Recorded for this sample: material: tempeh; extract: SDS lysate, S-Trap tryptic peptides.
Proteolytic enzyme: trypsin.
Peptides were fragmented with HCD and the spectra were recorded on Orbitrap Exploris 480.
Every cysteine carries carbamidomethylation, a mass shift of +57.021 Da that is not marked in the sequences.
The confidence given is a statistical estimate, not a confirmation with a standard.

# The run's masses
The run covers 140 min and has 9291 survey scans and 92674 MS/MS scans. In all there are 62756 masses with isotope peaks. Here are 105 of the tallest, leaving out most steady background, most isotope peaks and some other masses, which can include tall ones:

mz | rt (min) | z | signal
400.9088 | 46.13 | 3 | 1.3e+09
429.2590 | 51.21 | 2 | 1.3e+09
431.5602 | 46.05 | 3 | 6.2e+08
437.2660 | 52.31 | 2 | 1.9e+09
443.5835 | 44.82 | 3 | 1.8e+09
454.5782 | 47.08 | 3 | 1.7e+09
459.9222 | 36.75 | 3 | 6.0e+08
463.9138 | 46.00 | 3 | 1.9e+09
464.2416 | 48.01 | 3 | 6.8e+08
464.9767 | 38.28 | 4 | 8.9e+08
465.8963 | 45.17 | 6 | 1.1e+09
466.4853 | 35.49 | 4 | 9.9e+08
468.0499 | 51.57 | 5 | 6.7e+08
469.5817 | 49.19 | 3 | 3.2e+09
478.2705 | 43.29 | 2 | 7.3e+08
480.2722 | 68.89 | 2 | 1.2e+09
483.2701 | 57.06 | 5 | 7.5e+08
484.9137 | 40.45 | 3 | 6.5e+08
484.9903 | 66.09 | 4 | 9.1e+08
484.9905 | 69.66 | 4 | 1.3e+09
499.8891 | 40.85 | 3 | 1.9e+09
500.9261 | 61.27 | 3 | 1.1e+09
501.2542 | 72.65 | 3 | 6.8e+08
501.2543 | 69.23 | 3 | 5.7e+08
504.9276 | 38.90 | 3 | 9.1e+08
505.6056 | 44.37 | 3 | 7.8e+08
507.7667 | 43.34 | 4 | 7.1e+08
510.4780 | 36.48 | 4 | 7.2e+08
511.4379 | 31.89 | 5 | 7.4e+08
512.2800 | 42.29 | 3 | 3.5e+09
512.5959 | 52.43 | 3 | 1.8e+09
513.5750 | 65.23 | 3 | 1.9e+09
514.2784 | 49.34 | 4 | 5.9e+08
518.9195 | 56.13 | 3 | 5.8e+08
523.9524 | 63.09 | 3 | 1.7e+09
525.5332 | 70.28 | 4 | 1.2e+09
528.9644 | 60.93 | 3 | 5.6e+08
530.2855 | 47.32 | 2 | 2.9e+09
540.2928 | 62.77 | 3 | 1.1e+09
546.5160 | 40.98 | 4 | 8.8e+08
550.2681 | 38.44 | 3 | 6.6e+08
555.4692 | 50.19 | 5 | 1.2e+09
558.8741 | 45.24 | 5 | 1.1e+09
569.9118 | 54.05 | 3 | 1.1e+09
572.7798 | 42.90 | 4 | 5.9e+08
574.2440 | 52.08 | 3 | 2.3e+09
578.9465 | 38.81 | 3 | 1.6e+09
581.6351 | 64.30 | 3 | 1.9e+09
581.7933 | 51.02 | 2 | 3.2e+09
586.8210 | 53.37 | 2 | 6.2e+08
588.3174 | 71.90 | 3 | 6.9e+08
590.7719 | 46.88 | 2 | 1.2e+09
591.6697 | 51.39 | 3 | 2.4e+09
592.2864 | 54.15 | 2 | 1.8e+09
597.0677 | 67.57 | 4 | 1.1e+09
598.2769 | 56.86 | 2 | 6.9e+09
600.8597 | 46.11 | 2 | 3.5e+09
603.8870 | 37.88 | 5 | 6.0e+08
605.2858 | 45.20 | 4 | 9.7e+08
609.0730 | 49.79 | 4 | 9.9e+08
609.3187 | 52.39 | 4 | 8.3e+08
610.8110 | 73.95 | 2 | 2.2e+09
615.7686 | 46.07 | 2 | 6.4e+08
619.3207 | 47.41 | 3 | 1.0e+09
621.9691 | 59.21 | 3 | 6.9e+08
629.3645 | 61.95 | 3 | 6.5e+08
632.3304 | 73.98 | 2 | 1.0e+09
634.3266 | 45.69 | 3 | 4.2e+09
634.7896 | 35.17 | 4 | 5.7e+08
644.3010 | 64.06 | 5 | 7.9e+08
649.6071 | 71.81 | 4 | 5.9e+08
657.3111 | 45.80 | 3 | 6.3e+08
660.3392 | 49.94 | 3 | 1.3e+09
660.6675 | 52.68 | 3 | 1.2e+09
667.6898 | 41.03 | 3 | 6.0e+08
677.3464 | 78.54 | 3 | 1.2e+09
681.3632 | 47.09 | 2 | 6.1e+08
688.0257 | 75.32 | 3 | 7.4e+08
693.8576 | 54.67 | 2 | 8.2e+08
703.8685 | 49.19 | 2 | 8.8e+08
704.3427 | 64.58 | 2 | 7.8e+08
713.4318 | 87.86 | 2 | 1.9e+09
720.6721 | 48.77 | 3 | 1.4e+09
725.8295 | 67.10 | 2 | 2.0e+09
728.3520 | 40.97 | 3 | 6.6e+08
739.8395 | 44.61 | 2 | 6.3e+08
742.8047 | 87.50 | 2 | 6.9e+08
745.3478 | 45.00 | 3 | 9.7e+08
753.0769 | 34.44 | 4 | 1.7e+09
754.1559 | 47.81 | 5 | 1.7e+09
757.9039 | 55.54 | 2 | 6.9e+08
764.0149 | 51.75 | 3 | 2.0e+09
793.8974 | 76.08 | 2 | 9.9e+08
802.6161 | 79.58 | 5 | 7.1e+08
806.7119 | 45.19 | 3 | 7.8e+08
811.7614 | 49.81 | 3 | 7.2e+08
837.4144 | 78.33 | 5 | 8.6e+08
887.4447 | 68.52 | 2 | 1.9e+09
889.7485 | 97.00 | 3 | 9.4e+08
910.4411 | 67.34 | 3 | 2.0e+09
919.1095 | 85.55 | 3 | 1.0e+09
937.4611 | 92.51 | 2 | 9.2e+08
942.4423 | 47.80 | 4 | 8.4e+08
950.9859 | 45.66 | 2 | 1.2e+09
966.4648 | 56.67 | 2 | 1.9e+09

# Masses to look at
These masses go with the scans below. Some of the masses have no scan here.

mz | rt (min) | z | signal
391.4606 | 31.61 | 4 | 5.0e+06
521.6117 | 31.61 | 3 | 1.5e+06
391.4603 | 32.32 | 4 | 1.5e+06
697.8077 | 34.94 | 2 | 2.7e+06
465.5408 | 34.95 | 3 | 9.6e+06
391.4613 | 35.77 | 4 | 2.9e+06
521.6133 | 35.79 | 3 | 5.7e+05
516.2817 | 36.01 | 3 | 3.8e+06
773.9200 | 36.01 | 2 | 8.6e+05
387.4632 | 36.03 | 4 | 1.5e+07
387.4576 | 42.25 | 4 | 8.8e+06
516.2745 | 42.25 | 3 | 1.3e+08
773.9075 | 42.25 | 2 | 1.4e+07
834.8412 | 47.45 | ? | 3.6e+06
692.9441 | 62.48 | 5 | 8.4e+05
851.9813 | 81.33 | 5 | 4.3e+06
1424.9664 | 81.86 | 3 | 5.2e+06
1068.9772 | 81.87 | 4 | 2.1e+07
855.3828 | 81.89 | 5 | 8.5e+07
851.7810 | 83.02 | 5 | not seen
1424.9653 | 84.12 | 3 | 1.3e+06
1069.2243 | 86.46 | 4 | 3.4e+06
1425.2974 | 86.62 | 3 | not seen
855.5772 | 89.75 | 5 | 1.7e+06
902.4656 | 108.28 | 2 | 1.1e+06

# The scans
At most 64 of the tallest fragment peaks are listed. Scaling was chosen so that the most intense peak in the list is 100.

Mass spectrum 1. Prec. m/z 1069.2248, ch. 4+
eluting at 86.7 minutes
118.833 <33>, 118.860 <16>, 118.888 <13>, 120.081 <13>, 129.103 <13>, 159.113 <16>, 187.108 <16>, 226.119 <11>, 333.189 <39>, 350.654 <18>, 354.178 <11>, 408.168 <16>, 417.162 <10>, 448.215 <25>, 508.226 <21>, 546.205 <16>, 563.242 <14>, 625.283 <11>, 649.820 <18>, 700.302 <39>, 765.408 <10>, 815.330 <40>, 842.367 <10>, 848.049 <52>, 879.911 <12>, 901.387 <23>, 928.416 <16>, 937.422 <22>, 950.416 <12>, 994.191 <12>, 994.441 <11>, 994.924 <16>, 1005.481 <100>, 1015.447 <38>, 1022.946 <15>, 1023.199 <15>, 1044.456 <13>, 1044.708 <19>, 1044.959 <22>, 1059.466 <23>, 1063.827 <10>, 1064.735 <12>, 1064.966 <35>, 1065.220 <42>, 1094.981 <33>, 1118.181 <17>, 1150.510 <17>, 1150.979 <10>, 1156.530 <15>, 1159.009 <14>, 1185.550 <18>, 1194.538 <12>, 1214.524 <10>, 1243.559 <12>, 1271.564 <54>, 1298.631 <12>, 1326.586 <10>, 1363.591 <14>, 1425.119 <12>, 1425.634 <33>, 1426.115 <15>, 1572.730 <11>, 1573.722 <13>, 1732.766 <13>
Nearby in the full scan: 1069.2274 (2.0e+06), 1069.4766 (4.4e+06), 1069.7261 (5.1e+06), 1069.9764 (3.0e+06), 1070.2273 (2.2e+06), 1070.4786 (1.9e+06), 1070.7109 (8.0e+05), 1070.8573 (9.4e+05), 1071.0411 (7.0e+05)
Fragment matches: 333.189 [y3 +GTR], 448.215 [y4 +D], 563.242 [y5 +D], 700.302 [y6 +H], 350.654 [y6 2+], 815.330 [y7 +D], 408.168 [y7 2+], 928.416 [y8 +I], 1015.447 [y9 +S], 508.226 [y9 2+], 1185.550 [y11 +GI], 1298.631 [y12 +I], 649.820 [y12 2+], 879.911 [y16 2+], 937.422 [y17 2+ +D], 625.283 [y17 3+], 1059.466 [y19 2+ +ED], 1094.981 [y20 2+ +A], 1159.009 [y21 2+ +Q], 1271.564 [y23 2+ +PQ], 848.049 [y23 3+], 901.387 [y24 3+ +C], 1425.119 [y25 2+ +F], 950.416 [y25 3+], 1063.827 [y28 3+ +KLV], 1118.181 [y29 3+ +Y], 1156.530 [y30 3+ +N(deam)], 1194.538 [y31 3+ +N], 1243.559 [y32 3+ +F], 1044.456 [y36 4+], 187.108 [b2 +VS], 417.162 [b4 +DD], 546.205 [b5 +E], 1326.586 [b11], 1572.730 [b13 +VF], 1732.766 [b14 +C], 1214.524 [y22-NH3 2+], 159.113 [a2], 1064.966 [precursor-NH3 4+], 226.119 [PQ internal], 354.178 [PQQ internal], 120.081 [Imm-F], 1044.708 [y36 4+ isotope], 1044.959 [y36 4+ 2nd isotope], 1065.220 [precursor-NH3 4+ isotope], 1573.722 [b13 isotope]
Proposed peptide: VSDDEFNN(deam)YKLVFCPQQAEDDKCGDIGISIDHDDGTR - 0.45; alternatively VSDDEFN(deam)NYKLVFCPQQAEDDKCGDIGISIDHDDGTR - 0.45

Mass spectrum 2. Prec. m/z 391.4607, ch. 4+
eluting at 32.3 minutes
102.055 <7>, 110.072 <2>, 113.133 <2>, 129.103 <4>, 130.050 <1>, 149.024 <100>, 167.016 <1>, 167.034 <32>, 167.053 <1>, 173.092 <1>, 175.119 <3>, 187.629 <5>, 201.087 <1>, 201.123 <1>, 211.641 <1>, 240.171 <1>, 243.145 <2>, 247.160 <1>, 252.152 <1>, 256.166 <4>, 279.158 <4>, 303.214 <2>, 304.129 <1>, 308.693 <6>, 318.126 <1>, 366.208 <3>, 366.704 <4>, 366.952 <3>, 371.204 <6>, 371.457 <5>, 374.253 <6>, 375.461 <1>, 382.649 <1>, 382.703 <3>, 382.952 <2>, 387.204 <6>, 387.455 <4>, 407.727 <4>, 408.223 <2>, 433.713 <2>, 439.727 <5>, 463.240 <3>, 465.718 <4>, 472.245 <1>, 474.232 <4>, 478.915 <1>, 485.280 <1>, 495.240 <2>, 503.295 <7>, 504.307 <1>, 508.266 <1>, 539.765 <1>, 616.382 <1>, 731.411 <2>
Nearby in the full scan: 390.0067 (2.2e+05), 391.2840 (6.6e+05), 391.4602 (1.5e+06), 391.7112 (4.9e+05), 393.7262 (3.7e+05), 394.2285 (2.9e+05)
Fragment matches: 175.119 [y1 +R], 303.214 [y2 +K], 374.253 [y3 +A], 187.629 [y3 2+], 503.295 [y4 +E], 252.152 [y4 2+], 616.382 [y5 +L], 308.693 [y5 2+], 731.411 [y6 +D], 366.208 [y6 2+], 439.727 [y7 2+ +M(ox)], 539.765 [y9 2+ +AE], 478.915 [y12 3+ +KVE], 129.103 [b2 2+ +KK], 474.232 [b8 2+], 485.280 [y4-H2O], 243.145 [y4-H2O 2+], 407.727 [y7-CH4SO 2+], 495.240 [y8-H2O 2+], 240.171 [b2-NH3], 465.718 [b8-NH3 2+], 375.461 [precursor-CH4SO 4+], 387.204 [precursor-NH3 4+], 102.055 [Imm-E], 387.455 [precursor-NH3 4+ isotope]
Proposed peptide: KKVEAEM(ox)DLEAKR - 0.99

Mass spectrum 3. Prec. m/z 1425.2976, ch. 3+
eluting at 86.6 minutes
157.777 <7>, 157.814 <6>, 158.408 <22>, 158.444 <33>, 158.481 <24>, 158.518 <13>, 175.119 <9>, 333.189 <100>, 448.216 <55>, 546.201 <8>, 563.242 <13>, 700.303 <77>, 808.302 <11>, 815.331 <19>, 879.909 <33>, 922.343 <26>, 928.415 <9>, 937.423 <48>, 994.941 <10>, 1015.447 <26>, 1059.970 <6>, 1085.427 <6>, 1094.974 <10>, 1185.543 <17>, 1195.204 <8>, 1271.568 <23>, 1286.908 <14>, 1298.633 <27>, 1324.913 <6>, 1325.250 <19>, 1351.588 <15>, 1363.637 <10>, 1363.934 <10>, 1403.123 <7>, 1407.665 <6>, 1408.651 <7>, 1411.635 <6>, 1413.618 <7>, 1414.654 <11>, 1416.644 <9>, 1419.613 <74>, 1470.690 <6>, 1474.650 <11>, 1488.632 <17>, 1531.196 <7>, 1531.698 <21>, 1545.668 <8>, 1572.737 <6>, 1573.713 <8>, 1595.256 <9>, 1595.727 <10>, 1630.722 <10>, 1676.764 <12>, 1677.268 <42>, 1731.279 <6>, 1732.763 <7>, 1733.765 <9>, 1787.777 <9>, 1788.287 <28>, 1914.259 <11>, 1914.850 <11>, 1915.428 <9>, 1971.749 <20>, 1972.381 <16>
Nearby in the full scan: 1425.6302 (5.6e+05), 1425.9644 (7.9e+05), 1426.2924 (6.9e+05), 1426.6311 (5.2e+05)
Fragment matches: 175.119 [y1 +R], 333.189 [y3 +GT], 448.216 [y4 +D], 563.242 [y5 +D], 700.303 [y6 +H], 815.331 [y7 +D], 928.415 [y8 +I], 1015.447 [y9 +S], 1185.543 [y11 +GI], 1298.633 [y12 +I], 1470.690 [y14 +GD], 1630.722 [y15 +C], 879.909 [y16 2+ +K], 937.423 [y17 2+ +D], 994.941 [y18 2+ +D], 1094.974 [y20 2+ +AE], 1271.568 [y23 2+ +PQQ], 1351.588 [y24 2+ +C], 1474.650 [y26 2+ +VF], 1531.196 [y27 2+ +L], 1595.256 [y28 2+ +K], 1676.764 [y29 2+ +Y], 1733.765 [y30 2+ +N], 1324.913 [y34 3+], 546.201 [b5], 808.302 [b7 +FN(deam)], 922.343 [b8 +N], 1085.427 [b9 +Y], 1572.737 [b13], 1732.763 [b14 +C], 1488.632 [b25 2+], 1787.777 [b31 2+], 1407.665 [b12-H2O], 1408.651 [b12-NH3], 1419.613 [precursor-NH3 3+], 1325.250 [y34 3+ isotope], 1531.698 [y27 2+ isotope], 1677.268 [y29 2+ isotope], 1788.287 [b31 2+ isotope]
Proposed peptide: VSDDEFN(deam)NYKLVFCPQQAEDDKCGDIGISIDHDDGTR - 0.90; alternatively VSDDEFNN(deam)YKLVFCPQQAEDDKCGDIGISIDHDDGTR - 0.05

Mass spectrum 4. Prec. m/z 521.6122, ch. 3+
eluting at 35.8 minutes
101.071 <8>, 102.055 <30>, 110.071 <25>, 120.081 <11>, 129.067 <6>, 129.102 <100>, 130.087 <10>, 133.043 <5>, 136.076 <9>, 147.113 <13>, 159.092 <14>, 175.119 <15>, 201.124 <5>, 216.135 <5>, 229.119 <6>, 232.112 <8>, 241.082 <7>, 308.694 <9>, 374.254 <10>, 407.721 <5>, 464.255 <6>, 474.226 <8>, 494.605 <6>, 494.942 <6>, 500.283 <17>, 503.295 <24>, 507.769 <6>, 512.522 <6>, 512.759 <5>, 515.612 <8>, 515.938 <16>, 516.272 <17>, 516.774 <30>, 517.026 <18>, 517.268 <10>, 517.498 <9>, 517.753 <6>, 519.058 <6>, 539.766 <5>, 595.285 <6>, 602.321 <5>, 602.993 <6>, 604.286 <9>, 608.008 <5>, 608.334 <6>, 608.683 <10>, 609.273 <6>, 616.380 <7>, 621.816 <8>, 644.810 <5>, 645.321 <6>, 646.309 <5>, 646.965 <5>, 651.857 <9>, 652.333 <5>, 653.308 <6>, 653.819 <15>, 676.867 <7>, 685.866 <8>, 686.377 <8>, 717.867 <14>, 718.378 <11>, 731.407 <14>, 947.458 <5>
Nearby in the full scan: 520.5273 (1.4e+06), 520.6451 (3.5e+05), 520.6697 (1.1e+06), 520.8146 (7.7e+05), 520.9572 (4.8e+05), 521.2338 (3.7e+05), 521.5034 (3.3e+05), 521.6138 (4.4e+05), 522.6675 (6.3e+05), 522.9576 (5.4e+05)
The same neutral mass as scan 2, in a different charge state, but 3 min later. Shared peaks include scan 2's b8 2+, y1, y3, y4, y5, y5 2+, y6 and y9 2+.
Fragment matches: 175.119 [y1 +R], 374.254 [y3 +AK], 503.295 [y4 +E], 616.380 [y5 +L], 308.694 [y5 2+], 731.407 [y6 +D], 539.766 [y9 2+ +AEM(ox)], 604.286 [y10 2+ +E], 653.819 [y11 2+ +V], 717.867 [y12 2+ +K], 129.102 [b2 2+ +KK], 947.458 [b8], 474.226 [b8 2+], 507.769 [y9-CH4SO 2+], 644.810 [y11-H2O 2+], 685.866 [y12-CH4SO 2+], 500.283 [precursor-CH4SO 3+], 515.612 [precursor-H2O 3+], 515.938 [precursor-NH3 3+], 201.124 [VE-CO internal], 229.119 [VE internal], 102.055 [Imm-E], 516.272 [precursor-NH3 3+ isotope]
Proposed peptide: KKVEAEM(ox)DLEAKR - 0.99

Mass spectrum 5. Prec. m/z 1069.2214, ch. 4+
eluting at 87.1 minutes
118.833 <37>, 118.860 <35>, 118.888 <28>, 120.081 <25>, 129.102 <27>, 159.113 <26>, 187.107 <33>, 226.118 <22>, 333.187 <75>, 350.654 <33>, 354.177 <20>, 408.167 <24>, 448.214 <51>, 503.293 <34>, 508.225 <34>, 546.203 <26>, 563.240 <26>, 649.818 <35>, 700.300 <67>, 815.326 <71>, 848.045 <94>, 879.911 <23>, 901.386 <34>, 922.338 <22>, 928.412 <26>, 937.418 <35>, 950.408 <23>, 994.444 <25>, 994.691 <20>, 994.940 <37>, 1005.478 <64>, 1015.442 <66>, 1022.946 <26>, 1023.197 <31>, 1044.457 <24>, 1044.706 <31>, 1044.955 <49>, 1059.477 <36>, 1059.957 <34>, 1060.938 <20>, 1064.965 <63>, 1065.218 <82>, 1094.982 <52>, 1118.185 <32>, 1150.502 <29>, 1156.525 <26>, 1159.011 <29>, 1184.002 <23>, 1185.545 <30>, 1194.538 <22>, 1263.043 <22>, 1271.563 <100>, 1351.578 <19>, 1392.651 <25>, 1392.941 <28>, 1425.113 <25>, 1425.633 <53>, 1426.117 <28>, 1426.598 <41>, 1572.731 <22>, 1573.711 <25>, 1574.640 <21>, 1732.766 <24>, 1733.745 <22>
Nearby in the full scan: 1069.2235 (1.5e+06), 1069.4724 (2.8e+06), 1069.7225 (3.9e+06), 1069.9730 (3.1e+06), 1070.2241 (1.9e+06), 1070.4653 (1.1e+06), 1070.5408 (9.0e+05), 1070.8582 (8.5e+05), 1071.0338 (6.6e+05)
The same neutral mass as scan 3, in a different charge state and at about the same time. A modification may sit on another residue here, which would move the fragments between the two sites. Recurring here: that scan's y9, y11, y16 2+, y17 2+, y18 2+, y20 2+, y23 2+ and y24 2+.
Fragment matches: 333.187 [y3 +GTR], 448.214 [y4 +D], 563.240 [y5 +D], 700.300 [y6 +H], 350.654 [y6 2+], 815.326 [y7 +D], 408.167 [y7 2+], 928.412 [y8 +I], 1015.442 [y9 +S], 508.225 [y9 2+], 1185.545 [y11 +GI], 649.818 [y12 2+ +I], 879.911 [y16 2+], 937.418 [y17 2+ +D], 994.940 [y18 2+ +D], 1094.982 [y20 2+ +AE], 1159.011 [y21 2+ +Q], 1271.563 [y23 2+ +PQ], 848.045 [y23 3+], 1351.578 [y24 2+ +C], 901.386 [y24 3+], 1425.113 [y25 2+ +F], 950.408 [y25 3+], 1118.185 [y29 3+], 1156.525 [y30 3+ +N(deam)], 1194.538 [y31 3+ +N], 1044.457 [y36 4+], 187.107 [b2 +VS], 546.203 [b5 +DDE], 922.338 [b8 +FNN(deam)], 1425.633 [b12], 1572.731 [b13 +F], 1732.766 [b14 +C], 1150.502 [y21-NH3 2+], 1263.043 [y23-NH3 2+], 159.113 [a2], 1064.965 [precursor-NH3 4+], 226.118 [PQ internal], 354.177 [PQQ internal], 120.081 [Imm-F], 1044.706 [y36 4+ isotope], 1044.955 [y36 4+ 2nd isotope], 1065.218 [precursor-NH3 4+ isotope]
Proposed peptide: VSDDEFNN(deam)YKLVFCPQQAEDDKCGDIGISIDHDDGTR - 0.60; alternatively VSDDEFN(deam)NYKLVFCPQQAEDDKCGDIGISIDHDDGTR - 0.35

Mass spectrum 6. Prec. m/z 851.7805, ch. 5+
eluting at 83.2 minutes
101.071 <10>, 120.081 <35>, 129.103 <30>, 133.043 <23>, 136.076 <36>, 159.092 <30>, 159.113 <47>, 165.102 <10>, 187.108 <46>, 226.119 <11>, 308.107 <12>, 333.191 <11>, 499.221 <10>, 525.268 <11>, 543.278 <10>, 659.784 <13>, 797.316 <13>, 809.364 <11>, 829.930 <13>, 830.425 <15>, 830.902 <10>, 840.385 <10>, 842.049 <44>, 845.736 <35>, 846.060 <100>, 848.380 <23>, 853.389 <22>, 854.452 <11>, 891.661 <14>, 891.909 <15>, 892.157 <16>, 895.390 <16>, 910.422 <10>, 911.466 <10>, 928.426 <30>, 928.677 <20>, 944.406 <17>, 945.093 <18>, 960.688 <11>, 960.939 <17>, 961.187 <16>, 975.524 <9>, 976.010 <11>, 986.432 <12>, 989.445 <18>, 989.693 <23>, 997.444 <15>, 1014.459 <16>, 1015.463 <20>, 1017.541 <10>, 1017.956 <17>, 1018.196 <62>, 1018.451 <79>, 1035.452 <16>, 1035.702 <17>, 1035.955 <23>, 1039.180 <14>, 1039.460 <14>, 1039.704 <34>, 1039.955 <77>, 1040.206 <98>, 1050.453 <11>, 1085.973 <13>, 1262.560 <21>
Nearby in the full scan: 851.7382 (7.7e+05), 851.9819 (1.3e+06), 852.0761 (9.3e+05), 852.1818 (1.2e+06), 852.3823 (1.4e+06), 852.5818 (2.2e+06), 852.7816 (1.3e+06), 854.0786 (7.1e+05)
Fragment matches: no assignments
Proposed peptide: not identified

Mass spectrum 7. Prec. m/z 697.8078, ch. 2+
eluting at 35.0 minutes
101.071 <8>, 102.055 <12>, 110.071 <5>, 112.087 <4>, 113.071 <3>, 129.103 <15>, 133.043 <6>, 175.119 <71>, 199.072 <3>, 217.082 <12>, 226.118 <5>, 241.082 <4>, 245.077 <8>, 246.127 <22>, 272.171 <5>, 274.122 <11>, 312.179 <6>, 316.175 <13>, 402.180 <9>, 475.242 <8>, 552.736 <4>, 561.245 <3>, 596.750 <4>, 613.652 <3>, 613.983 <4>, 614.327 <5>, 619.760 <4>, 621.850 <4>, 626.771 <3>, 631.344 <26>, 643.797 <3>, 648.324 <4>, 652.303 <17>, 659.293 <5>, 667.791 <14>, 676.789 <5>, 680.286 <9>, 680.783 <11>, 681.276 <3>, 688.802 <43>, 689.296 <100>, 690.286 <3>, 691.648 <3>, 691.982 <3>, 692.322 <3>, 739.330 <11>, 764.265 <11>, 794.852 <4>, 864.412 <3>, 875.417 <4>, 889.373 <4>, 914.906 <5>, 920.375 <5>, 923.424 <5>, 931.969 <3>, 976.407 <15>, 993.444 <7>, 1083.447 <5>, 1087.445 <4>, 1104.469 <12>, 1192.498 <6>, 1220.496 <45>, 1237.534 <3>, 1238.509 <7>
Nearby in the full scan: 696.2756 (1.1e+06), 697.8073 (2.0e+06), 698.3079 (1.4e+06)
Fragment matches: 175.119 [y1 +R], 312.179 [y2 +H], 475.242 [y3 +Y], 631.344 [y4 +R], 993.444 [y7 +SCD], 561.245 [y8 2+ +Q], 274.122 [b2 +CL], 402.180 [b3 +Q], 764.265 [b6 +SCD], 920.375 [b7 +R], 1083.447 [b8 +Y], 1220.496 [b9 +H], 889.373 [y6-NH3], 976.407 [y7-NH3], 1104.469 [y8-NH3], 552.736 [y8-NH3 2+], 133.043 [a1], 246.127 [a2], 1192.498 [a9], 688.802 [precursor-H2O 2+], 689.296 [precursor-NH3 2+], 101.071 [Imm-Q], 110.071 [Imm-H], 112.087 [Imm-R-NH3]
Proposed peptide: CLQSCDRYHR - 0.99

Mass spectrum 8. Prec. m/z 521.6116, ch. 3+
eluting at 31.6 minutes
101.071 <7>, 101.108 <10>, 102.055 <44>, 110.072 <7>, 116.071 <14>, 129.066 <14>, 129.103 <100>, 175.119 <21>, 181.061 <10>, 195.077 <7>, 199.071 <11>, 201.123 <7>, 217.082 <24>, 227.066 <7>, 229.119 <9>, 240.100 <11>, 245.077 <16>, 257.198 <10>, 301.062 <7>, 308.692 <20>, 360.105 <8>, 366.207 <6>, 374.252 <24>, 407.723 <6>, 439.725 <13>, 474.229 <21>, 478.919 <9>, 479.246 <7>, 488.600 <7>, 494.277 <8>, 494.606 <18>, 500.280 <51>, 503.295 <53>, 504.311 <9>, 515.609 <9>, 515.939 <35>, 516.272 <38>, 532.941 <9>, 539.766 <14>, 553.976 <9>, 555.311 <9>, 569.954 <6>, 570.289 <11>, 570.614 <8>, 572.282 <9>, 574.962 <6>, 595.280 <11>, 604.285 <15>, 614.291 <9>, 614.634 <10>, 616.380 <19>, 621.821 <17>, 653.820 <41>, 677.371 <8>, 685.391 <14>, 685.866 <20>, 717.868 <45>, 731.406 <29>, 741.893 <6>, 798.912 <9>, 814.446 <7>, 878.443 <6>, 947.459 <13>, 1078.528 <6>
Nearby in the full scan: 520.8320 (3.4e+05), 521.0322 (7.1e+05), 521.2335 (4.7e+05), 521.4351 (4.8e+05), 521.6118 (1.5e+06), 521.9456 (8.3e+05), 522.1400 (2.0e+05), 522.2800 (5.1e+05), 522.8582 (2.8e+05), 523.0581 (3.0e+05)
The same neutral mass as scan 2, at another charge. Recurring here: that scan's y3, y4, y5, y5 2+, y6, y6 2+, y7 2+ and y9 2+.
Fragment matches: 175.119 [y1 +R], 374.252 [y3 +AK], 503.295 [y4 +E], 616.380 [y5 +L], 308.692 [y5 2+], 731.406 [y6 +D], 366.207 [y6 2+], 878.443 [y7 +M(ox)], 439.725 [y7 2+], 1078.528 [y9 +AE], 539.766 [y9 2+], 604.285 [y10 2+ +E], 653.820 [y11 2+ +V], 717.868 [y12 2+ +K], 257.198 [b2 +KK], 129.103 [b2 2+], 685.391 [b6], 947.459 [b8 +M(ox)D], 474.229 [b8 2+], 814.446 [y7-CH4SO], 407.723 [y7-CH4SO 2+], 595.280 [y10-H2O 2+], 621.821 [y11-CH4SO 2+], 685.866 [y12-CH4SO 2+], 101.108 [a1], 500.280 [precursor-CH4SO 3+], 515.609 [precursor-H2O 3+], 515.939 [precursor-NH3 3+], 201.123 [VE-CO internal], 229.119 [VE internal], 102.055 [Imm-E], 516.272 [precursor-NH3 3+ isotope]
Proposed peptide: KKVEAEM(ox)DLEAKR - 0.99

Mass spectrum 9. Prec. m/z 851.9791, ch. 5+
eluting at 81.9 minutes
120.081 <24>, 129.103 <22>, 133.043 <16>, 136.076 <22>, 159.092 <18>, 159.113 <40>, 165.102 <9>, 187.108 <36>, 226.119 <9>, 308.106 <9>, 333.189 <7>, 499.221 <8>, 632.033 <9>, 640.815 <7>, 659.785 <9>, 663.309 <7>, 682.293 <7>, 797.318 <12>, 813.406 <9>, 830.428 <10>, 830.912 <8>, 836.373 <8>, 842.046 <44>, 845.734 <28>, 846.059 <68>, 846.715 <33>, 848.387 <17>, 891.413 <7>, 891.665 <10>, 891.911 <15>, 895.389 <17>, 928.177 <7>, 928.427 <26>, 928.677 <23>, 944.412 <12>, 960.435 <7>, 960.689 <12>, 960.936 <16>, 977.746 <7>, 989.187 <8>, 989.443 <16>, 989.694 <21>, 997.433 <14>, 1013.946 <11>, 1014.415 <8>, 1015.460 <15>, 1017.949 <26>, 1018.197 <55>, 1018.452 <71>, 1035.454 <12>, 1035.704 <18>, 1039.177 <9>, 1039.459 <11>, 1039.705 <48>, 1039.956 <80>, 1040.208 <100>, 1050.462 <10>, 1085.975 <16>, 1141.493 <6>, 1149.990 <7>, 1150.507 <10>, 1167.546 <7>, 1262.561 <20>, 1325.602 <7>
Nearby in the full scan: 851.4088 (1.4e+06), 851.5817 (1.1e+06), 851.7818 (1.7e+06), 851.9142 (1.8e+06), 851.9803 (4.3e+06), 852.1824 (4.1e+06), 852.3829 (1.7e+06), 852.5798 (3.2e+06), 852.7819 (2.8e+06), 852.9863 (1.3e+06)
Fragment matches: 333.189 [y3 +GTR], 928.427 [y8], 1015.460 [y9 +S], 1150.507 [y21 2+], 977.746 [y26 3+], 187.108 [b2 +VS], 1325.602 [b11], 663.309 [b11 2+], 682.293 [y6-H2O], 797.318 [y7-H2O], 997.433 [y9-H2O], 499.221 [y9-H2O 2+], 1167.546 [y11-H2O], 640.815 [y12-H2O 2+], 1050.462 [y19-H2O 2+], 1085.975 [y20-H2O 2+], 1141.493 [y21-H2O 2+], 159.113 [a2], 848.387 [precursor-H2O 5+], 120.081 [Imm-F], 133.043 [Imm-C(cam)], 136.076 [Imm-Y]
Proposed peptide: VSDDEFNNYKLVFCPQQ(-nh3)AEDDKCGDIGISIDHDDGTR - 0.20; alternatively VSDDEFNNYKLVFCPQ(-nh3)QAEDDKCGDIGISIDHDDGTR - 0.10

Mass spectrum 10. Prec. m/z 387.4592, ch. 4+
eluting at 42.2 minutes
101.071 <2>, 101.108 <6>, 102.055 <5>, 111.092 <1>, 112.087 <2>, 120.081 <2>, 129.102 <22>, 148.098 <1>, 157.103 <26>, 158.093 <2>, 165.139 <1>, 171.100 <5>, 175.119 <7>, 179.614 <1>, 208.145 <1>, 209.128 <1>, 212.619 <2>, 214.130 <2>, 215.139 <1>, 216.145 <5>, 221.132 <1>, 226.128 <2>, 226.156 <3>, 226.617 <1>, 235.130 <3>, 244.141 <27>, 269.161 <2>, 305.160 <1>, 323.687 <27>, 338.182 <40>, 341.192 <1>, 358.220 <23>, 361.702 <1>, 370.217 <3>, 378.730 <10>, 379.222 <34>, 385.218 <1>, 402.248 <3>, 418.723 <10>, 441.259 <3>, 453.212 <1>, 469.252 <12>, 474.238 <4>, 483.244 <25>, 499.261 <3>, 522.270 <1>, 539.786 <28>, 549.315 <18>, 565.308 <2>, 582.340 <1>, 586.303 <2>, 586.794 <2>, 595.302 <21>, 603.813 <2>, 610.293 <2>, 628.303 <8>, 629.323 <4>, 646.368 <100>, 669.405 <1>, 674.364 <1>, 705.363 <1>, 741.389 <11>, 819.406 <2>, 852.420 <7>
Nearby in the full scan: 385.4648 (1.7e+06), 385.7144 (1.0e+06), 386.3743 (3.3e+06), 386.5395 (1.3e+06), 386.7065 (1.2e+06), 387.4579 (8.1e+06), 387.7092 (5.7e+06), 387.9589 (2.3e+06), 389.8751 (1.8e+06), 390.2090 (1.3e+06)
Fragment matches: 175.119 [y1 +R], 338.182 [y2 +Y], 453.212 [y3 +D], 305.160 [y4 2+ +R], 361.702 [y5 2+ +L], 418.723 [y6 2+ +N], 483.244 [y7 2+ +E], 539.786 [y8 2+ +L], 603.813 [y9 2+ +Q], 244.141 [b2 +RS], 341.192 [b3 +P], 171.100 [b3 2+], 469.252 [b4 +Q], 235.130 [b4 2+], 582.340 [b5 +L], 158.093 [y1-NH3], 705.363 [y5-NH3], 819.406 [y6-NH3], 474.238 [y7-H2O 2+], 595.302 [y9-NH3 2+], 226.128 [b2-H2O], 226.617 [b4-NH3 2+], 565.308 [b5-NH3], 216.145 [a2], 441.259 [a4], 385.218 [LRD internal], 499.261 [NLRD internal], 101.071 [Imm-Q], 102.055 [Imm-E], 112.087 [Imm-R-NH3]
Proposed peptide: RSPQLENLRDYR - 0.99

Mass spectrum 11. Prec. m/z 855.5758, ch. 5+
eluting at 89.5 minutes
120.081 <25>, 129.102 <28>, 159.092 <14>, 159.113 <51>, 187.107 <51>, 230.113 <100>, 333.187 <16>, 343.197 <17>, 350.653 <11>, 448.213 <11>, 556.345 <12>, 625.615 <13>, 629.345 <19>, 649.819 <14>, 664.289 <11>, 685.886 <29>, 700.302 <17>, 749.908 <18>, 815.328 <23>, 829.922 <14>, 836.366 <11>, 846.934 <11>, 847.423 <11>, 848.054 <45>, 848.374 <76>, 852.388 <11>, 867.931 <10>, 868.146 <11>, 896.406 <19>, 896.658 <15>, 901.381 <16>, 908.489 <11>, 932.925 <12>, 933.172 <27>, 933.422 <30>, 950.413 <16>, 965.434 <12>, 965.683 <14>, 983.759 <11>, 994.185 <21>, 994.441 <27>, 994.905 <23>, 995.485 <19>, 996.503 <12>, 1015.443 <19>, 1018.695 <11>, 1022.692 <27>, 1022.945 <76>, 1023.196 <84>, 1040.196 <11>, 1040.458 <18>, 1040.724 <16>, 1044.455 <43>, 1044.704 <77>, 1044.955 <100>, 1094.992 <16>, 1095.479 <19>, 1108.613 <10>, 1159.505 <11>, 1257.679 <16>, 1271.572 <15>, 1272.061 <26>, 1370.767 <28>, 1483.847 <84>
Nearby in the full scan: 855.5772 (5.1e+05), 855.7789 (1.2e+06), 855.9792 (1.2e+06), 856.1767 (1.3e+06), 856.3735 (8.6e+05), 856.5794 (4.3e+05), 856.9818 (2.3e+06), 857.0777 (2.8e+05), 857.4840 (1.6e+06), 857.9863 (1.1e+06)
Fragment matches: 333.187 [y3 +GTR], 448.213 [y4 +D], 700.302 [y6 +HD], 350.653 [y6 2+], 815.328 [y7 +D], 1015.443 [y9 +SI], 649.819 [y12 2+ +IGI], 1159.505 [y21 2+], 1272.061 [y23 2+ +PQ], 848.374 [y23 3+], 983.759 [y26 3+ +VFC], 187.107 [b2 +VS], 159.113 [a2], 120.081 [Imm-F]
Proposed peptide: VSDDEFNNYKLVFCPQQ(deam)AEDDKCGDIGISIDHDDGTR - 0.25; alternatively VSDDEFN(deam)NYKLVFCPQQAEDDKCGDIGISIDHDDGTR - 0.20; alternatively VSDDEFNN(deam)YKLVFCPQQAEDDKCGDIGISIDHDDGTR - 0.20; alternatively VSDDEFNNYKLVFCPQQAEDDKCGDIGISIDHDDGTR picked at isotope +1 - 0.10

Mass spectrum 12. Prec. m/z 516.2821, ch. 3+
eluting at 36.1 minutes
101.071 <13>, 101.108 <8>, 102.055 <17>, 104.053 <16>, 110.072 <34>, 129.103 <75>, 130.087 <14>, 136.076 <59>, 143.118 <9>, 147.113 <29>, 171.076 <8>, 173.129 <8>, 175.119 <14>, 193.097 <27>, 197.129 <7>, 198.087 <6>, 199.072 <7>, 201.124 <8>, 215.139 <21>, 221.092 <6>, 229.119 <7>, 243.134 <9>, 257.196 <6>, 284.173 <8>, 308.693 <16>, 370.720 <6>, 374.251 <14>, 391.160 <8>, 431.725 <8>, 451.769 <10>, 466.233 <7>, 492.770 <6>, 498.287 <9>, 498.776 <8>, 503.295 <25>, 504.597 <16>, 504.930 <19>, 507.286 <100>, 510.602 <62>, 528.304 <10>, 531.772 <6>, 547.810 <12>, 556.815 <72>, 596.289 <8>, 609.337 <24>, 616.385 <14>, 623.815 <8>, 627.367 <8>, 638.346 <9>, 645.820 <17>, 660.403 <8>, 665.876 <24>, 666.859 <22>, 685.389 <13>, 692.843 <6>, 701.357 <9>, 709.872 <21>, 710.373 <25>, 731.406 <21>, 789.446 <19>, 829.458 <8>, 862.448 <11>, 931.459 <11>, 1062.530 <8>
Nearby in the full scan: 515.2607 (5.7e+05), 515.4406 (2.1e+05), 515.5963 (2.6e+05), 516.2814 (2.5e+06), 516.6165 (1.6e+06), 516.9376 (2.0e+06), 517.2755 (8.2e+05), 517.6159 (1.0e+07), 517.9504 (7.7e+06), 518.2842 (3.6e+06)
Against scan 8, the neutral mass is about 15.99 Da lighter. The peaks in common include scan 8's b2 2+, b6, y1, y3, y4, y5, y5 2+ and y6. Moved by the same mass, divided by the ion's charge: that scan's b8 to 931.459, b8 2+ to 466.233, y7 to 862.448, y7 2+ to 431.725, y9 to 1062.530.
Fragment matches: 175.119 [y1 +R], 374.251 [y3 +AK], 503.295 [y4 +E], 616.385 [y5 +L], 308.693 [y5 2+], 731.406 [y6 +D], 862.448 [y7 +M], 431.725 [y7 2+], 1062.530 [y9 +AE], 531.772 [y9 2+], 596.289 [y10 2+ +E], 645.820 [y11 2+ +V], 709.872 [y12 2+ +K], 257.196 [b2 +KK], 129.103 [b2 2+], 685.389 [b6], 931.459 [b8 +MD], 466.233 [b8 2+], 701.357 [y12-NH3 2+], 101.108 [a1], 510.602 [precursor-NH3 3+], 102.055 [Imm-E], 104.053 [Imm-M], 710.373 [y12 2+ isotope]
Proposed peptide: KKVEAEMDLEAKR - 0.99

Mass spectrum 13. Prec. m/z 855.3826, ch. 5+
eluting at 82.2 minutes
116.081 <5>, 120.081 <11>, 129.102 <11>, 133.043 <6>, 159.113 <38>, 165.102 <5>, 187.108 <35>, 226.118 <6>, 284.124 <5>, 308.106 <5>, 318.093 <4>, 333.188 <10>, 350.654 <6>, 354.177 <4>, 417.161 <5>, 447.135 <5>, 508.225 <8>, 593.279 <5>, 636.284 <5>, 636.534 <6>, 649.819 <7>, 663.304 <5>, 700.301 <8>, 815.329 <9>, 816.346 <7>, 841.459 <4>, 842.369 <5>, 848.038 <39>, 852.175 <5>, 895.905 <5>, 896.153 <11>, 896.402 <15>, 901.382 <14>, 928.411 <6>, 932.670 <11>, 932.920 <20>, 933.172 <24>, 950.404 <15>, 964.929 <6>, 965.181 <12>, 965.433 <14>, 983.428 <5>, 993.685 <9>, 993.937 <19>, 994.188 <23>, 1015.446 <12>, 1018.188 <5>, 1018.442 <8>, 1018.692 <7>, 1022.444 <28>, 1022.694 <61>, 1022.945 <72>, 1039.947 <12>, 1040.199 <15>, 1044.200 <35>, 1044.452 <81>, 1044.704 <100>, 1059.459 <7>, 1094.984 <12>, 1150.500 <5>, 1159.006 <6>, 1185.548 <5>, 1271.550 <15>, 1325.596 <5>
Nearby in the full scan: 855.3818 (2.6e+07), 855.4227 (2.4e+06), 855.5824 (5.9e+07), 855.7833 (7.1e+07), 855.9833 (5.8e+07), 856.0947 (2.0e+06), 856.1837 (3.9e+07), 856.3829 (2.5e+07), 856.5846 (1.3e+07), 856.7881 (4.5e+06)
Compared with scan 3, the neutral mass is about 0.99 Da lighter. Shared peaks include scan 3's y3, y6, y7, y8, y9, y11, y20 2+ and y23 2+.
Fragment matches: 333.188 [y3 +GTR], 700.301 [y6 +HDD], 350.654 [y6 2+], 815.329 [y7 +D], 928.411 [y8 +I], 1015.446 [y9 +S], 508.225 [y9 2+], 1185.548 [y11 +GI], 593.279 [y11 2+], 649.819 [y12 2+ +I], 1059.459 [y19 2+], 1094.984 [y20 2+ +A], 1159.006 [y21 2+ +Q], 1271.550 [y23 2+ +PQ], 848.038 [y23 3+], 901.382 [y24 3+ +C], 950.404 [y25 3+ +F], 983.428 [y26 3+ +V], 187.108 [b2 +VS], 417.161 [b4 +DD], 1325.596 [b11], 663.304 [b11 2+], 1150.500 [y21-NH3 2+], 284.124 [b3-H2O], 159.113 [a2], 318.093 [SDD internal], 354.177 [PQQ internal], 447.135 [SDDE internal], 120.081 [Imm-F], 133.043 [Imm-C(cam)]
Proposed peptide: VSDDEFNNYKLVFCPQQAEDDKCGDIGISIDHDDGTR - 0.90

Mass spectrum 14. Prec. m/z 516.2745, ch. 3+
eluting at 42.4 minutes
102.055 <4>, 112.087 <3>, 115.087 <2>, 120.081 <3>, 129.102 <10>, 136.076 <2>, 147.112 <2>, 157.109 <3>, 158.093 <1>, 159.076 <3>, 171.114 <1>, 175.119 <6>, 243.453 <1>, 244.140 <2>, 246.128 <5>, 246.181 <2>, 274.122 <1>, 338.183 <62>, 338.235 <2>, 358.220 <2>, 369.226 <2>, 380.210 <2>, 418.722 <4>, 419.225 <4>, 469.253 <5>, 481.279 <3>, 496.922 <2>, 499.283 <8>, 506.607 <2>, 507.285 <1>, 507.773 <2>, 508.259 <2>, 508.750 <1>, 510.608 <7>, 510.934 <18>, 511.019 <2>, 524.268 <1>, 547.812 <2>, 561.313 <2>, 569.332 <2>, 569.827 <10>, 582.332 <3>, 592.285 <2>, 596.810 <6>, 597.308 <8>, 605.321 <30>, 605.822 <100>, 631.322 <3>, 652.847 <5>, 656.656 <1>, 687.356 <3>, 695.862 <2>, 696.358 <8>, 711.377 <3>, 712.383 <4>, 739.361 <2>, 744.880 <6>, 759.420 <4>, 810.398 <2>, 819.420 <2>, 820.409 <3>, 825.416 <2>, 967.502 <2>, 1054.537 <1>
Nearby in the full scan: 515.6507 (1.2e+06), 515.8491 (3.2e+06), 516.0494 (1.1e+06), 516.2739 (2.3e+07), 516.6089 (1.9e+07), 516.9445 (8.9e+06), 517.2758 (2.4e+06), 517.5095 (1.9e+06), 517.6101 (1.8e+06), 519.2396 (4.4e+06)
The same neutral mass as scan 10, in a different charge state and at about the same time. The peaks in common include that scan's b2, b4, b5, y1, y2 and y6 2+.
Fragment matches: 175.119 [y1 +R], 338.183 [y2 +Y], 418.722 [y6 2+], 695.862 [y11 2+], 244.140 [b2 +RS], 469.253 [b4 +PQ], 582.332 [b5 +L], 711.377 [b6 +E], 825.416 [b7 +N], 547.812 [b9 2+ +LR], 605.321 [b10 2+ +D], 157.109 [y1-H2O], 158.093 [y1-NH3], 592.285 [y4-NH3], 819.420 [y6-NH3], 687.356 [y11-NH3 2+], 596.810 [b10-NH3 2+], 510.608 [precursor-NH3 3+], 102.055 [Imm-E], 112.087 [Imm-R-NH3], 136.076 [Imm-Y], 419.225 [y6 2+ isotope], 597.308 [b10-NH3 2+ isotope]
Proposed peptide: RSPQLENLRDYR - 0.99

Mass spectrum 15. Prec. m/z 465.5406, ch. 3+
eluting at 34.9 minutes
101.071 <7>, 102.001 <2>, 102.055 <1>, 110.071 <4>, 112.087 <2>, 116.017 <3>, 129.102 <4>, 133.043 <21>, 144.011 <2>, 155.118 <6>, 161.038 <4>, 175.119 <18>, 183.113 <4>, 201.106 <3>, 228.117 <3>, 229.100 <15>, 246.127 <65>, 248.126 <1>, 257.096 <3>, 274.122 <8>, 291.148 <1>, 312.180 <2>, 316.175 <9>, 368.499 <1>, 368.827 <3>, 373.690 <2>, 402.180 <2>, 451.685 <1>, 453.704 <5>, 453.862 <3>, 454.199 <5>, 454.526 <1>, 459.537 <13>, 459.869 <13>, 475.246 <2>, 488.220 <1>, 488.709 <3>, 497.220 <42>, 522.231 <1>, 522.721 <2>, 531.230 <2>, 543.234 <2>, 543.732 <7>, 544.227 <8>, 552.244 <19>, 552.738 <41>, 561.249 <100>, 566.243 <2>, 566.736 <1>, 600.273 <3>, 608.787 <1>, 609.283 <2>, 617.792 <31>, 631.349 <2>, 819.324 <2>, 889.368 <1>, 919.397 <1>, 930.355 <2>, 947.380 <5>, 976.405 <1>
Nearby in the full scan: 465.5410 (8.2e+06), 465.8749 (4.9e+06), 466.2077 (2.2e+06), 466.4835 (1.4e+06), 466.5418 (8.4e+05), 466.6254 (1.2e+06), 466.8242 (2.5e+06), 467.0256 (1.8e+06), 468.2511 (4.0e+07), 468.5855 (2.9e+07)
Same neutral mass as scan 7, at another charge and at about the same time. The peaks in common include that scan's b2, b3, y1, y2, y3, y4 and y8 2+.
Fragment matches: 175.119 [y1 +R], 312.180 [y2 +H], 475.246 [y3 +Y], 631.349 [y4 +R], 316.175 [y4 2+], 373.690 [y5 2+ +D], 453.704 [y6 2+ +C], 497.220 [y7 2+ +S], 561.249 [y8 2+ +Q], 617.792 [y9 2+ +L], 274.122 [b2 +CL], 402.180 [b3 +Q], 889.368 [y6-NH3], 976.405 [y7-NH3], 488.220 [y7-H2O 2+], 488.709 [y7-NH3 2+], 552.244 [y8-H2O 2+], 552.738 [y8-NH3 2+], 608.787 [y9-H2O 2+], 609.283 [y9-NH3 2+], 451.685 [b7-H2O 2+], 133.043 [a1], 246.127 [a2], 459.537 [precursor-H2O 3+], 459.869 [precursor-NH3 3+], 101.071 [Imm-Q], 110.071 [Imm-H], 112.087 [Imm-R-NH3]
Proposed peptide: CLQSCDRYHR - 0.99

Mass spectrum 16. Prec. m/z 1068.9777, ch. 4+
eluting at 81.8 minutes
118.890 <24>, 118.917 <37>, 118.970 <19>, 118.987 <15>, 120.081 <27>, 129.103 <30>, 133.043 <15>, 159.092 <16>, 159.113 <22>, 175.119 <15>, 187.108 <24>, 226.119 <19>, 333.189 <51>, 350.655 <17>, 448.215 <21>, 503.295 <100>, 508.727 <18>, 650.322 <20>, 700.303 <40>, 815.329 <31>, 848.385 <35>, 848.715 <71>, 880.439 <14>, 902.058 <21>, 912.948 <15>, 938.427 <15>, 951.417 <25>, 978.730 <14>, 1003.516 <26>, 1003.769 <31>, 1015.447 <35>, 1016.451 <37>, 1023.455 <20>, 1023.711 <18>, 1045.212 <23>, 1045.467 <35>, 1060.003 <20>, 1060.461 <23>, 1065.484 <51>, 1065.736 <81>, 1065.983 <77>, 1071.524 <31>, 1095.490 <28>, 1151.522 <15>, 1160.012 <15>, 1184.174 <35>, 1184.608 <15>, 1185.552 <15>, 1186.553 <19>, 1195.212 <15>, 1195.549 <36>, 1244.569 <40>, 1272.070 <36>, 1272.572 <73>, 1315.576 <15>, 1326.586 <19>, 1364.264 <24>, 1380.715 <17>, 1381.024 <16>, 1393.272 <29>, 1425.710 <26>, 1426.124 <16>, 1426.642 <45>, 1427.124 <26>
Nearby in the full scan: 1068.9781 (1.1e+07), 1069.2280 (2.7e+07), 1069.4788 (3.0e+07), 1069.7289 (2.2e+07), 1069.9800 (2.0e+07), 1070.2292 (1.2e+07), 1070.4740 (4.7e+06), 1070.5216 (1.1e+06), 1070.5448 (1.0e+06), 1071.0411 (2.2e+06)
The same neutral mass as scan 13, in a different charge state and at about the same time. Shared peaks include scan 13's b2, y3, y6, y6 2+, y7, y9 and y11.
Fragment matches: 175.119 [y1 +R], 333.189 [y3 +GT], 448.215 [y4 +D], 700.303 [y6 +HD], 350.655 [y6 2+], 815.329 [y7 +D], 1015.447 [y9 +SI], 1185.552 [y11 +GI], 187.108 [b2 +VS], 159.113 [a2], 120.081 [Imm-F], 133.043 [Imm-C(cam)], 1016.451 [y9 isotope], 1186.553 [y11 isotope]
Proposed peptide: VSDDEFNNYKLVFCPQQAEDDKCGDIGISIDHDDGTR - 0.60

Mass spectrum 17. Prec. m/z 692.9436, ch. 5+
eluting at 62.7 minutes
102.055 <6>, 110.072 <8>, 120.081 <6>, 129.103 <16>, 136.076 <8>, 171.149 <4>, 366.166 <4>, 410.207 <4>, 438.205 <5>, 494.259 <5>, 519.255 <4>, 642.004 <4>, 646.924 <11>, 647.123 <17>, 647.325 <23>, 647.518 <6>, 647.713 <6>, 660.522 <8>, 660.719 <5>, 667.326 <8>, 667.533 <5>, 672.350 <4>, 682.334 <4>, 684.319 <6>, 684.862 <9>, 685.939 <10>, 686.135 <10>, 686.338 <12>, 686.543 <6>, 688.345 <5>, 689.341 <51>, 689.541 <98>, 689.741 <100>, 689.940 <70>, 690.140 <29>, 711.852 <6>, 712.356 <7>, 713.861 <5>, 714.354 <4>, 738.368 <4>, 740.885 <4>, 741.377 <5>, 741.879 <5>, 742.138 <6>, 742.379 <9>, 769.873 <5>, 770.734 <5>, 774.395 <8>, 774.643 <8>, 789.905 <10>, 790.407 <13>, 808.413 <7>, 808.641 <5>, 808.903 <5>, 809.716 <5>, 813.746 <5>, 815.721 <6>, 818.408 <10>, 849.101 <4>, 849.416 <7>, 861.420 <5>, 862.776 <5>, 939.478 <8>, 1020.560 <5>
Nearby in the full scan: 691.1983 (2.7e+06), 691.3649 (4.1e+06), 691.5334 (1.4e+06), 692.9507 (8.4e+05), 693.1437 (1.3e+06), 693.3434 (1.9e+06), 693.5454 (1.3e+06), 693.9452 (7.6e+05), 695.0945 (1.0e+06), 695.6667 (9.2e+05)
Fragment matches: 519.255 [y4], 818.408 [y7 +GNK], 672.350 [y13 2+], 740.885 [y14 2+ +H], 494.259 [y14 3+], 642.004 [y18 3+], 770.734 [y22 3+], 813.746 [y23 3+ +E], 862.776 [y24 3+ +F], 646.924 [y30 5+], 438.205 [b8 2+], 815.721 [b23 3+], 102.055 [a1], 689.341 [precursor-H2O 5+], 689.541 [precursor-NH3 5+], 110.072 [Imm-H], 120.081 [Imm-F], 647.123 [y30 5+ isotope], 647.325 [y30 5+ 2nd isotope], 689.741 [precursor-NH3 5+ isotope], 689.940 [precursor-NH3 5+ 2nd isotope], 690.140 [precursor-NH3 5+ 3rd isotope]
Proposed peptide: ETHELGAHFESLADKVTDHAAANVVGNKESQR - 0.90

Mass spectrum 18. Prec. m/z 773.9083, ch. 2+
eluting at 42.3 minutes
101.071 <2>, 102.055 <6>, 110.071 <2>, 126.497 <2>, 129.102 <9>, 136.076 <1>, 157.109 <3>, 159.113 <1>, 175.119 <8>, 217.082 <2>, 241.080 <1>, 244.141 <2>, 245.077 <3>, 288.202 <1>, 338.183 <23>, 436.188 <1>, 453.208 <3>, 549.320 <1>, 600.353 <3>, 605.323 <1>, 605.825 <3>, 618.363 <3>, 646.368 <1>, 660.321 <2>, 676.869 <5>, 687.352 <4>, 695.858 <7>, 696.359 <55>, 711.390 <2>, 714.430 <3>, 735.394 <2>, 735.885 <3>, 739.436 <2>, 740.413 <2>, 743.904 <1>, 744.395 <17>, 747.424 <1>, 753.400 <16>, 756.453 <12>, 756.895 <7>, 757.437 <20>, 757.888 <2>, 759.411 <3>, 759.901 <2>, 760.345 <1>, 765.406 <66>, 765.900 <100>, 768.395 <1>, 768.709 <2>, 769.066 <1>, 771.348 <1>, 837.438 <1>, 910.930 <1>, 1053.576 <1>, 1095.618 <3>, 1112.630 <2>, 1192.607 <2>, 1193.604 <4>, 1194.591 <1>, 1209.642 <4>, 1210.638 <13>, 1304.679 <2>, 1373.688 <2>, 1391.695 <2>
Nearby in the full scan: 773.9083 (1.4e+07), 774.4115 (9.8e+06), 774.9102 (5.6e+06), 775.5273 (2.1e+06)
The same neutral mass and time as scan 14, whose b2, b6, b10 2+, y2 and y11 2+ are here too. So this is probably the same peptide, though this scan can't settle it alone.
Fragment matches: no assignments
Proposed peptide: no confident match

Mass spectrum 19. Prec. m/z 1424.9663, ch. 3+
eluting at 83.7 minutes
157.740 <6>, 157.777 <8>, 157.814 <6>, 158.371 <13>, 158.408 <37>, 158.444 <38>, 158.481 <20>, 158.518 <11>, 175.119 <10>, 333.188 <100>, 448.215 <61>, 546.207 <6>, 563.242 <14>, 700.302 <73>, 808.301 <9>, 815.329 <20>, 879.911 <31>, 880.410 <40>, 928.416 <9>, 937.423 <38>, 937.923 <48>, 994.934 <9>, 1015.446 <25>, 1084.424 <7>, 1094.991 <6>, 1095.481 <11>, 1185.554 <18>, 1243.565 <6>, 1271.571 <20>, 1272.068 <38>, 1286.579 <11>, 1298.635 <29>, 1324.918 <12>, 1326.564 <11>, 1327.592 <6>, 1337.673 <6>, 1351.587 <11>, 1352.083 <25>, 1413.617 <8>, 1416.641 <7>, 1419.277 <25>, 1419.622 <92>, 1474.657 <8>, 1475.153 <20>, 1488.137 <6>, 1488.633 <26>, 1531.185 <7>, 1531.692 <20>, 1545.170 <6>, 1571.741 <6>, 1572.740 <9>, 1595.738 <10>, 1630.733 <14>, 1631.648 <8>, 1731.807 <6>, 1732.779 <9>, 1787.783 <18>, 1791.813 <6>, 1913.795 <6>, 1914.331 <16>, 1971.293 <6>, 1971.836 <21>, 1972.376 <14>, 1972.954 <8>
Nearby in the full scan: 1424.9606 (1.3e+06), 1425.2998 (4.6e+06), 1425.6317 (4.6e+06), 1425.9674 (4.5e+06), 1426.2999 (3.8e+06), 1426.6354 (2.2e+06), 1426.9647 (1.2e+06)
Same neutral mass as scan 13, at another charge. Shared peaks include scan 13's y3, y6, y7, y8, y9, y11 and y23 2+.
Fragment matches: 175.119 [y1 +R], 333.188 [y3 +GT], 448.215 [y4 +D], 563.242 [y5 +D], 700.302 [y6 +H], 815.329 [y7 +D], 928.416 [y8 +I], 1015.446 [y9 +S], 1185.554 [y11 +GI], 1298.635 [y12 +I], 1630.733 [y15 +CGD], 879.911 [y16 2+ +K], 937.423 [y17 2+ +D], 994.934 [y18 2+ +D], 1271.571 [y23 2+], 1351.587 [y24 2+ +C], 1474.657 [y26 2+ +VF], 1531.185 [y27 2+ +L], 546.207 [b5], 1084.424 [b9], 1571.741 [b13], 1488.137 [b25 2+], 1971.836 [y18-NH3], 1419.277 [precursor-NH3 3+], 880.410 [y16 2+ isotope], 937.923 [y17 2+ isotope], 1272.068 [y23 2+ isotope], 1352.083 [y24 2+ isotope], 1419.622 [precursor-NH3 3+ isotope], 1475.153 [y26 2+ isotope], 1531.692 [y27 2+ isotope], 1572.740 [b13 isotope]
Proposed peptide: VSDDEFNNYKLVFCPQQAEDDKCGDIGISIDHDDGTR - 0.99

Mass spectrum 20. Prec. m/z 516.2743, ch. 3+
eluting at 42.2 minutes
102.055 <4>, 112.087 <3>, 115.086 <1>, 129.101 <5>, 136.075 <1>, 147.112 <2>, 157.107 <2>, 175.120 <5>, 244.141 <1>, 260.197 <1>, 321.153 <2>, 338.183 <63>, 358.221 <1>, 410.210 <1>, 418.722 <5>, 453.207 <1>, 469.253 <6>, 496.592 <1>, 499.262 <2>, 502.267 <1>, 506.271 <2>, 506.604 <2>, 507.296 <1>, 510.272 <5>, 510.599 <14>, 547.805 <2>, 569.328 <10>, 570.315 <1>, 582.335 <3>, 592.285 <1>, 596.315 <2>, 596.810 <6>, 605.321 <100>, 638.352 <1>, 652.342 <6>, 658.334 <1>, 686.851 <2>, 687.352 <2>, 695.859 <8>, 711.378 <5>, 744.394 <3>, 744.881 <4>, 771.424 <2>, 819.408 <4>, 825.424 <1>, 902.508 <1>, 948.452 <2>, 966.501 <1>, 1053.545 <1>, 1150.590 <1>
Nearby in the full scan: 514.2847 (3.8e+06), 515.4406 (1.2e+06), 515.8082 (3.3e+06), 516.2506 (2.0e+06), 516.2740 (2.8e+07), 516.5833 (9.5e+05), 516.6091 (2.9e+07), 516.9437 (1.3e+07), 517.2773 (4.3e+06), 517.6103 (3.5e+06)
The same precursor as scan 14 and at about the same time. The peaks in common include scan 14's b6, b7, b9 2+, b10 2+, y1, y2, y6 2+ and y11 2+.
Fragment matches: 175.120 [y1 +R], 338.183 [y2 +Y], 453.207 [y3 +D], 418.722 [y6 2+ +NLR], 652.342 [y10 2+], 695.859 [y11 2+ +S], 244.141 [b2 +RS], 469.253 [b4 +PQ], 582.335 [b5 +L], 711.378 [b6 +E], 825.424 [b7 +N], 547.805 [b9 2+ +LR], 605.321 [b10 2+ +D], 686.851 [b11 2+ +Y], 157.107 [y1-H2O], 321.153 [y2-NH3], 592.285 [y4-NH3], 819.408 [y6-NH3], 410.210 [y6-NH3 2+], 948.452 [y7-NH3], 687.352 [y11-NH3 2+], 596.315 [b10-H2O 2+], 596.810 [b10-NH3 2+], 510.272 [precursor-H2O 3+], 510.599 [precursor-NH3 3+], 499.262 [NLRD internal], 102.055 [Imm-E], 112.087 [Imm-R-NH3], 136.075 [Imm-Y]
Proposed peptide: RSPQLENLRDYR - 0.99

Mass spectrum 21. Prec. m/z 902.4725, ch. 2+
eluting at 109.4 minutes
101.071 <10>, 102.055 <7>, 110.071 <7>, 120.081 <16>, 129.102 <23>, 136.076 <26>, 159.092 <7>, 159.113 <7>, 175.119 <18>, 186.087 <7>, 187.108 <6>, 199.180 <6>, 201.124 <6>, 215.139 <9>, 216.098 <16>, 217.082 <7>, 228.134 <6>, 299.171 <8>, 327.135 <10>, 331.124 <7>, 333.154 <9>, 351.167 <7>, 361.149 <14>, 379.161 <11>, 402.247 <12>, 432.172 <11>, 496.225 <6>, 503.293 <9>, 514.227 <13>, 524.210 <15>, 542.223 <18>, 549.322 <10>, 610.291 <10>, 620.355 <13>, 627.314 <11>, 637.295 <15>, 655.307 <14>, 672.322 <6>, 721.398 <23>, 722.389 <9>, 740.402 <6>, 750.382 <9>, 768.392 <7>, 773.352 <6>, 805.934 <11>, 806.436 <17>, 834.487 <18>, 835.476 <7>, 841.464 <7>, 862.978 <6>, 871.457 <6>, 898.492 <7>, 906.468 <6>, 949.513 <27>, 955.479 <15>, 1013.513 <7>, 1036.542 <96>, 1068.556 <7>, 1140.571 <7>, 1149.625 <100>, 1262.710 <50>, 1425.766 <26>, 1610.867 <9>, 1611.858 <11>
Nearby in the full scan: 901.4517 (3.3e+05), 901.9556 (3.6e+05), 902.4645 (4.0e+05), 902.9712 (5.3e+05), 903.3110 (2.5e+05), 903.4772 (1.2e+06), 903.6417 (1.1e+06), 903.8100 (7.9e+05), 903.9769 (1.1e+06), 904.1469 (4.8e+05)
Fragment matches: 175.119 [y1 +R], 402.247 [y4 +GGI], 549.322 [y5 +F], 620.355 [y6 +A], 721.398 [y7 +T], 834.487 [y8 +I], 949.513 [y9 +D], 1036.542 [y10 +S], 1149.625 [y11 +L], 1262.710 [y12 +I], 1425.766 [y13 +Y], 216.098 [b3 +GGT], 379.161 [b4 +Y], 542.223 [b5 +Y], 655.307 [b6 +I], 768.392 [b7 +L], 361.149 [b4-H2O], 524.210 [b5-H2O], 637.295 [b6-H2O], 750.382 [b7-H2O], 351.167 [a4], 514.227 [a5], 627.314 [a6], 740.402 [a7], 201.124 [LS internal], 215.139 [IT internal], 228.134 [GGI internal], 327.135 [YY internal], 333.154 [AFGG internal], 120.081 [Imm-F], 136.076 [Imm-Y]
Proposed peptide: GGTYYILSDITAFGGIR - 0.99

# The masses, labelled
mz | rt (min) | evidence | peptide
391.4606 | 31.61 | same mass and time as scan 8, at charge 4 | KKVEAEM(ox)DLEAKR
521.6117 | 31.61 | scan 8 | KKVEAEM(ox)DLEAKR
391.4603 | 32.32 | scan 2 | KKVEAEM(ox)DLEAKR
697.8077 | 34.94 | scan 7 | CLQSCDRYHR
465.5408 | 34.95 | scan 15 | CLQSCDRYHR
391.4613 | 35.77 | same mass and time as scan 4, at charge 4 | KKVEAEM(ox)DLEAKR
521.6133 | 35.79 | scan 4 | KKVEAEM(ox)DLEAKR
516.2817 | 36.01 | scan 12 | KKVEAEMDLEAKR
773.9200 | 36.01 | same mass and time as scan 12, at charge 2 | KKVEAEMDLEAKR
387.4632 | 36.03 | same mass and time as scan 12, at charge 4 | KKVEAEMDLEAKR
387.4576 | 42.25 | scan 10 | RSPQLENLRDYR
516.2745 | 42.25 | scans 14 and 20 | RSPQLENLRDYR
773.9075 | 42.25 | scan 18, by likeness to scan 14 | RSPQLENLRDYR
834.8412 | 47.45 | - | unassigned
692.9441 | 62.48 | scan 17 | ETHELGAHFESLADKVTDHAAANVVGNKESQR
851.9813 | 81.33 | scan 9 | VSDDEFNNYKLVFCPQQ(-nh3)AEDDKCGDIGISIDHDDGTR (only a guess)
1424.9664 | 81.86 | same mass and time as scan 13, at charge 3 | VSDDEFNNYKLVFCPQQAEDDKCGDIGISIDHDDGTR
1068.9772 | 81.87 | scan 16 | VSDDEFNNYKLVFCPQQAEDDKCGDIGISIDHDDGTR (uncertain)
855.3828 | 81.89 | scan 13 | VSDDEFNNYKLVFCPQQAEDDKCGDIGISIDHDDGTR
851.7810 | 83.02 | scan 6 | unassigned
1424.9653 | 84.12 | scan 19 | VSDDEFNNYKLVFCPQQAEDDKCGDIGISIDHDDGTR
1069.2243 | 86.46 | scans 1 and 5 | VSDDEFNN(deam)YKLVFCPQQAEDDKCGDIGISIDHDDGTR (site uncertain)
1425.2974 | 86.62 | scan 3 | VSDDEFN(deam)NYKLVFCPQQAEDDKCGDIGISIDHDDGTR (site uncertain)
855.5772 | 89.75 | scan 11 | VSDDEFNNYKLVFCPQQ(deam)AEDDKCGDIGISIDHDDGTR (only a guess)
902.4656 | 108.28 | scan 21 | GGTYYILSDITAFGGIR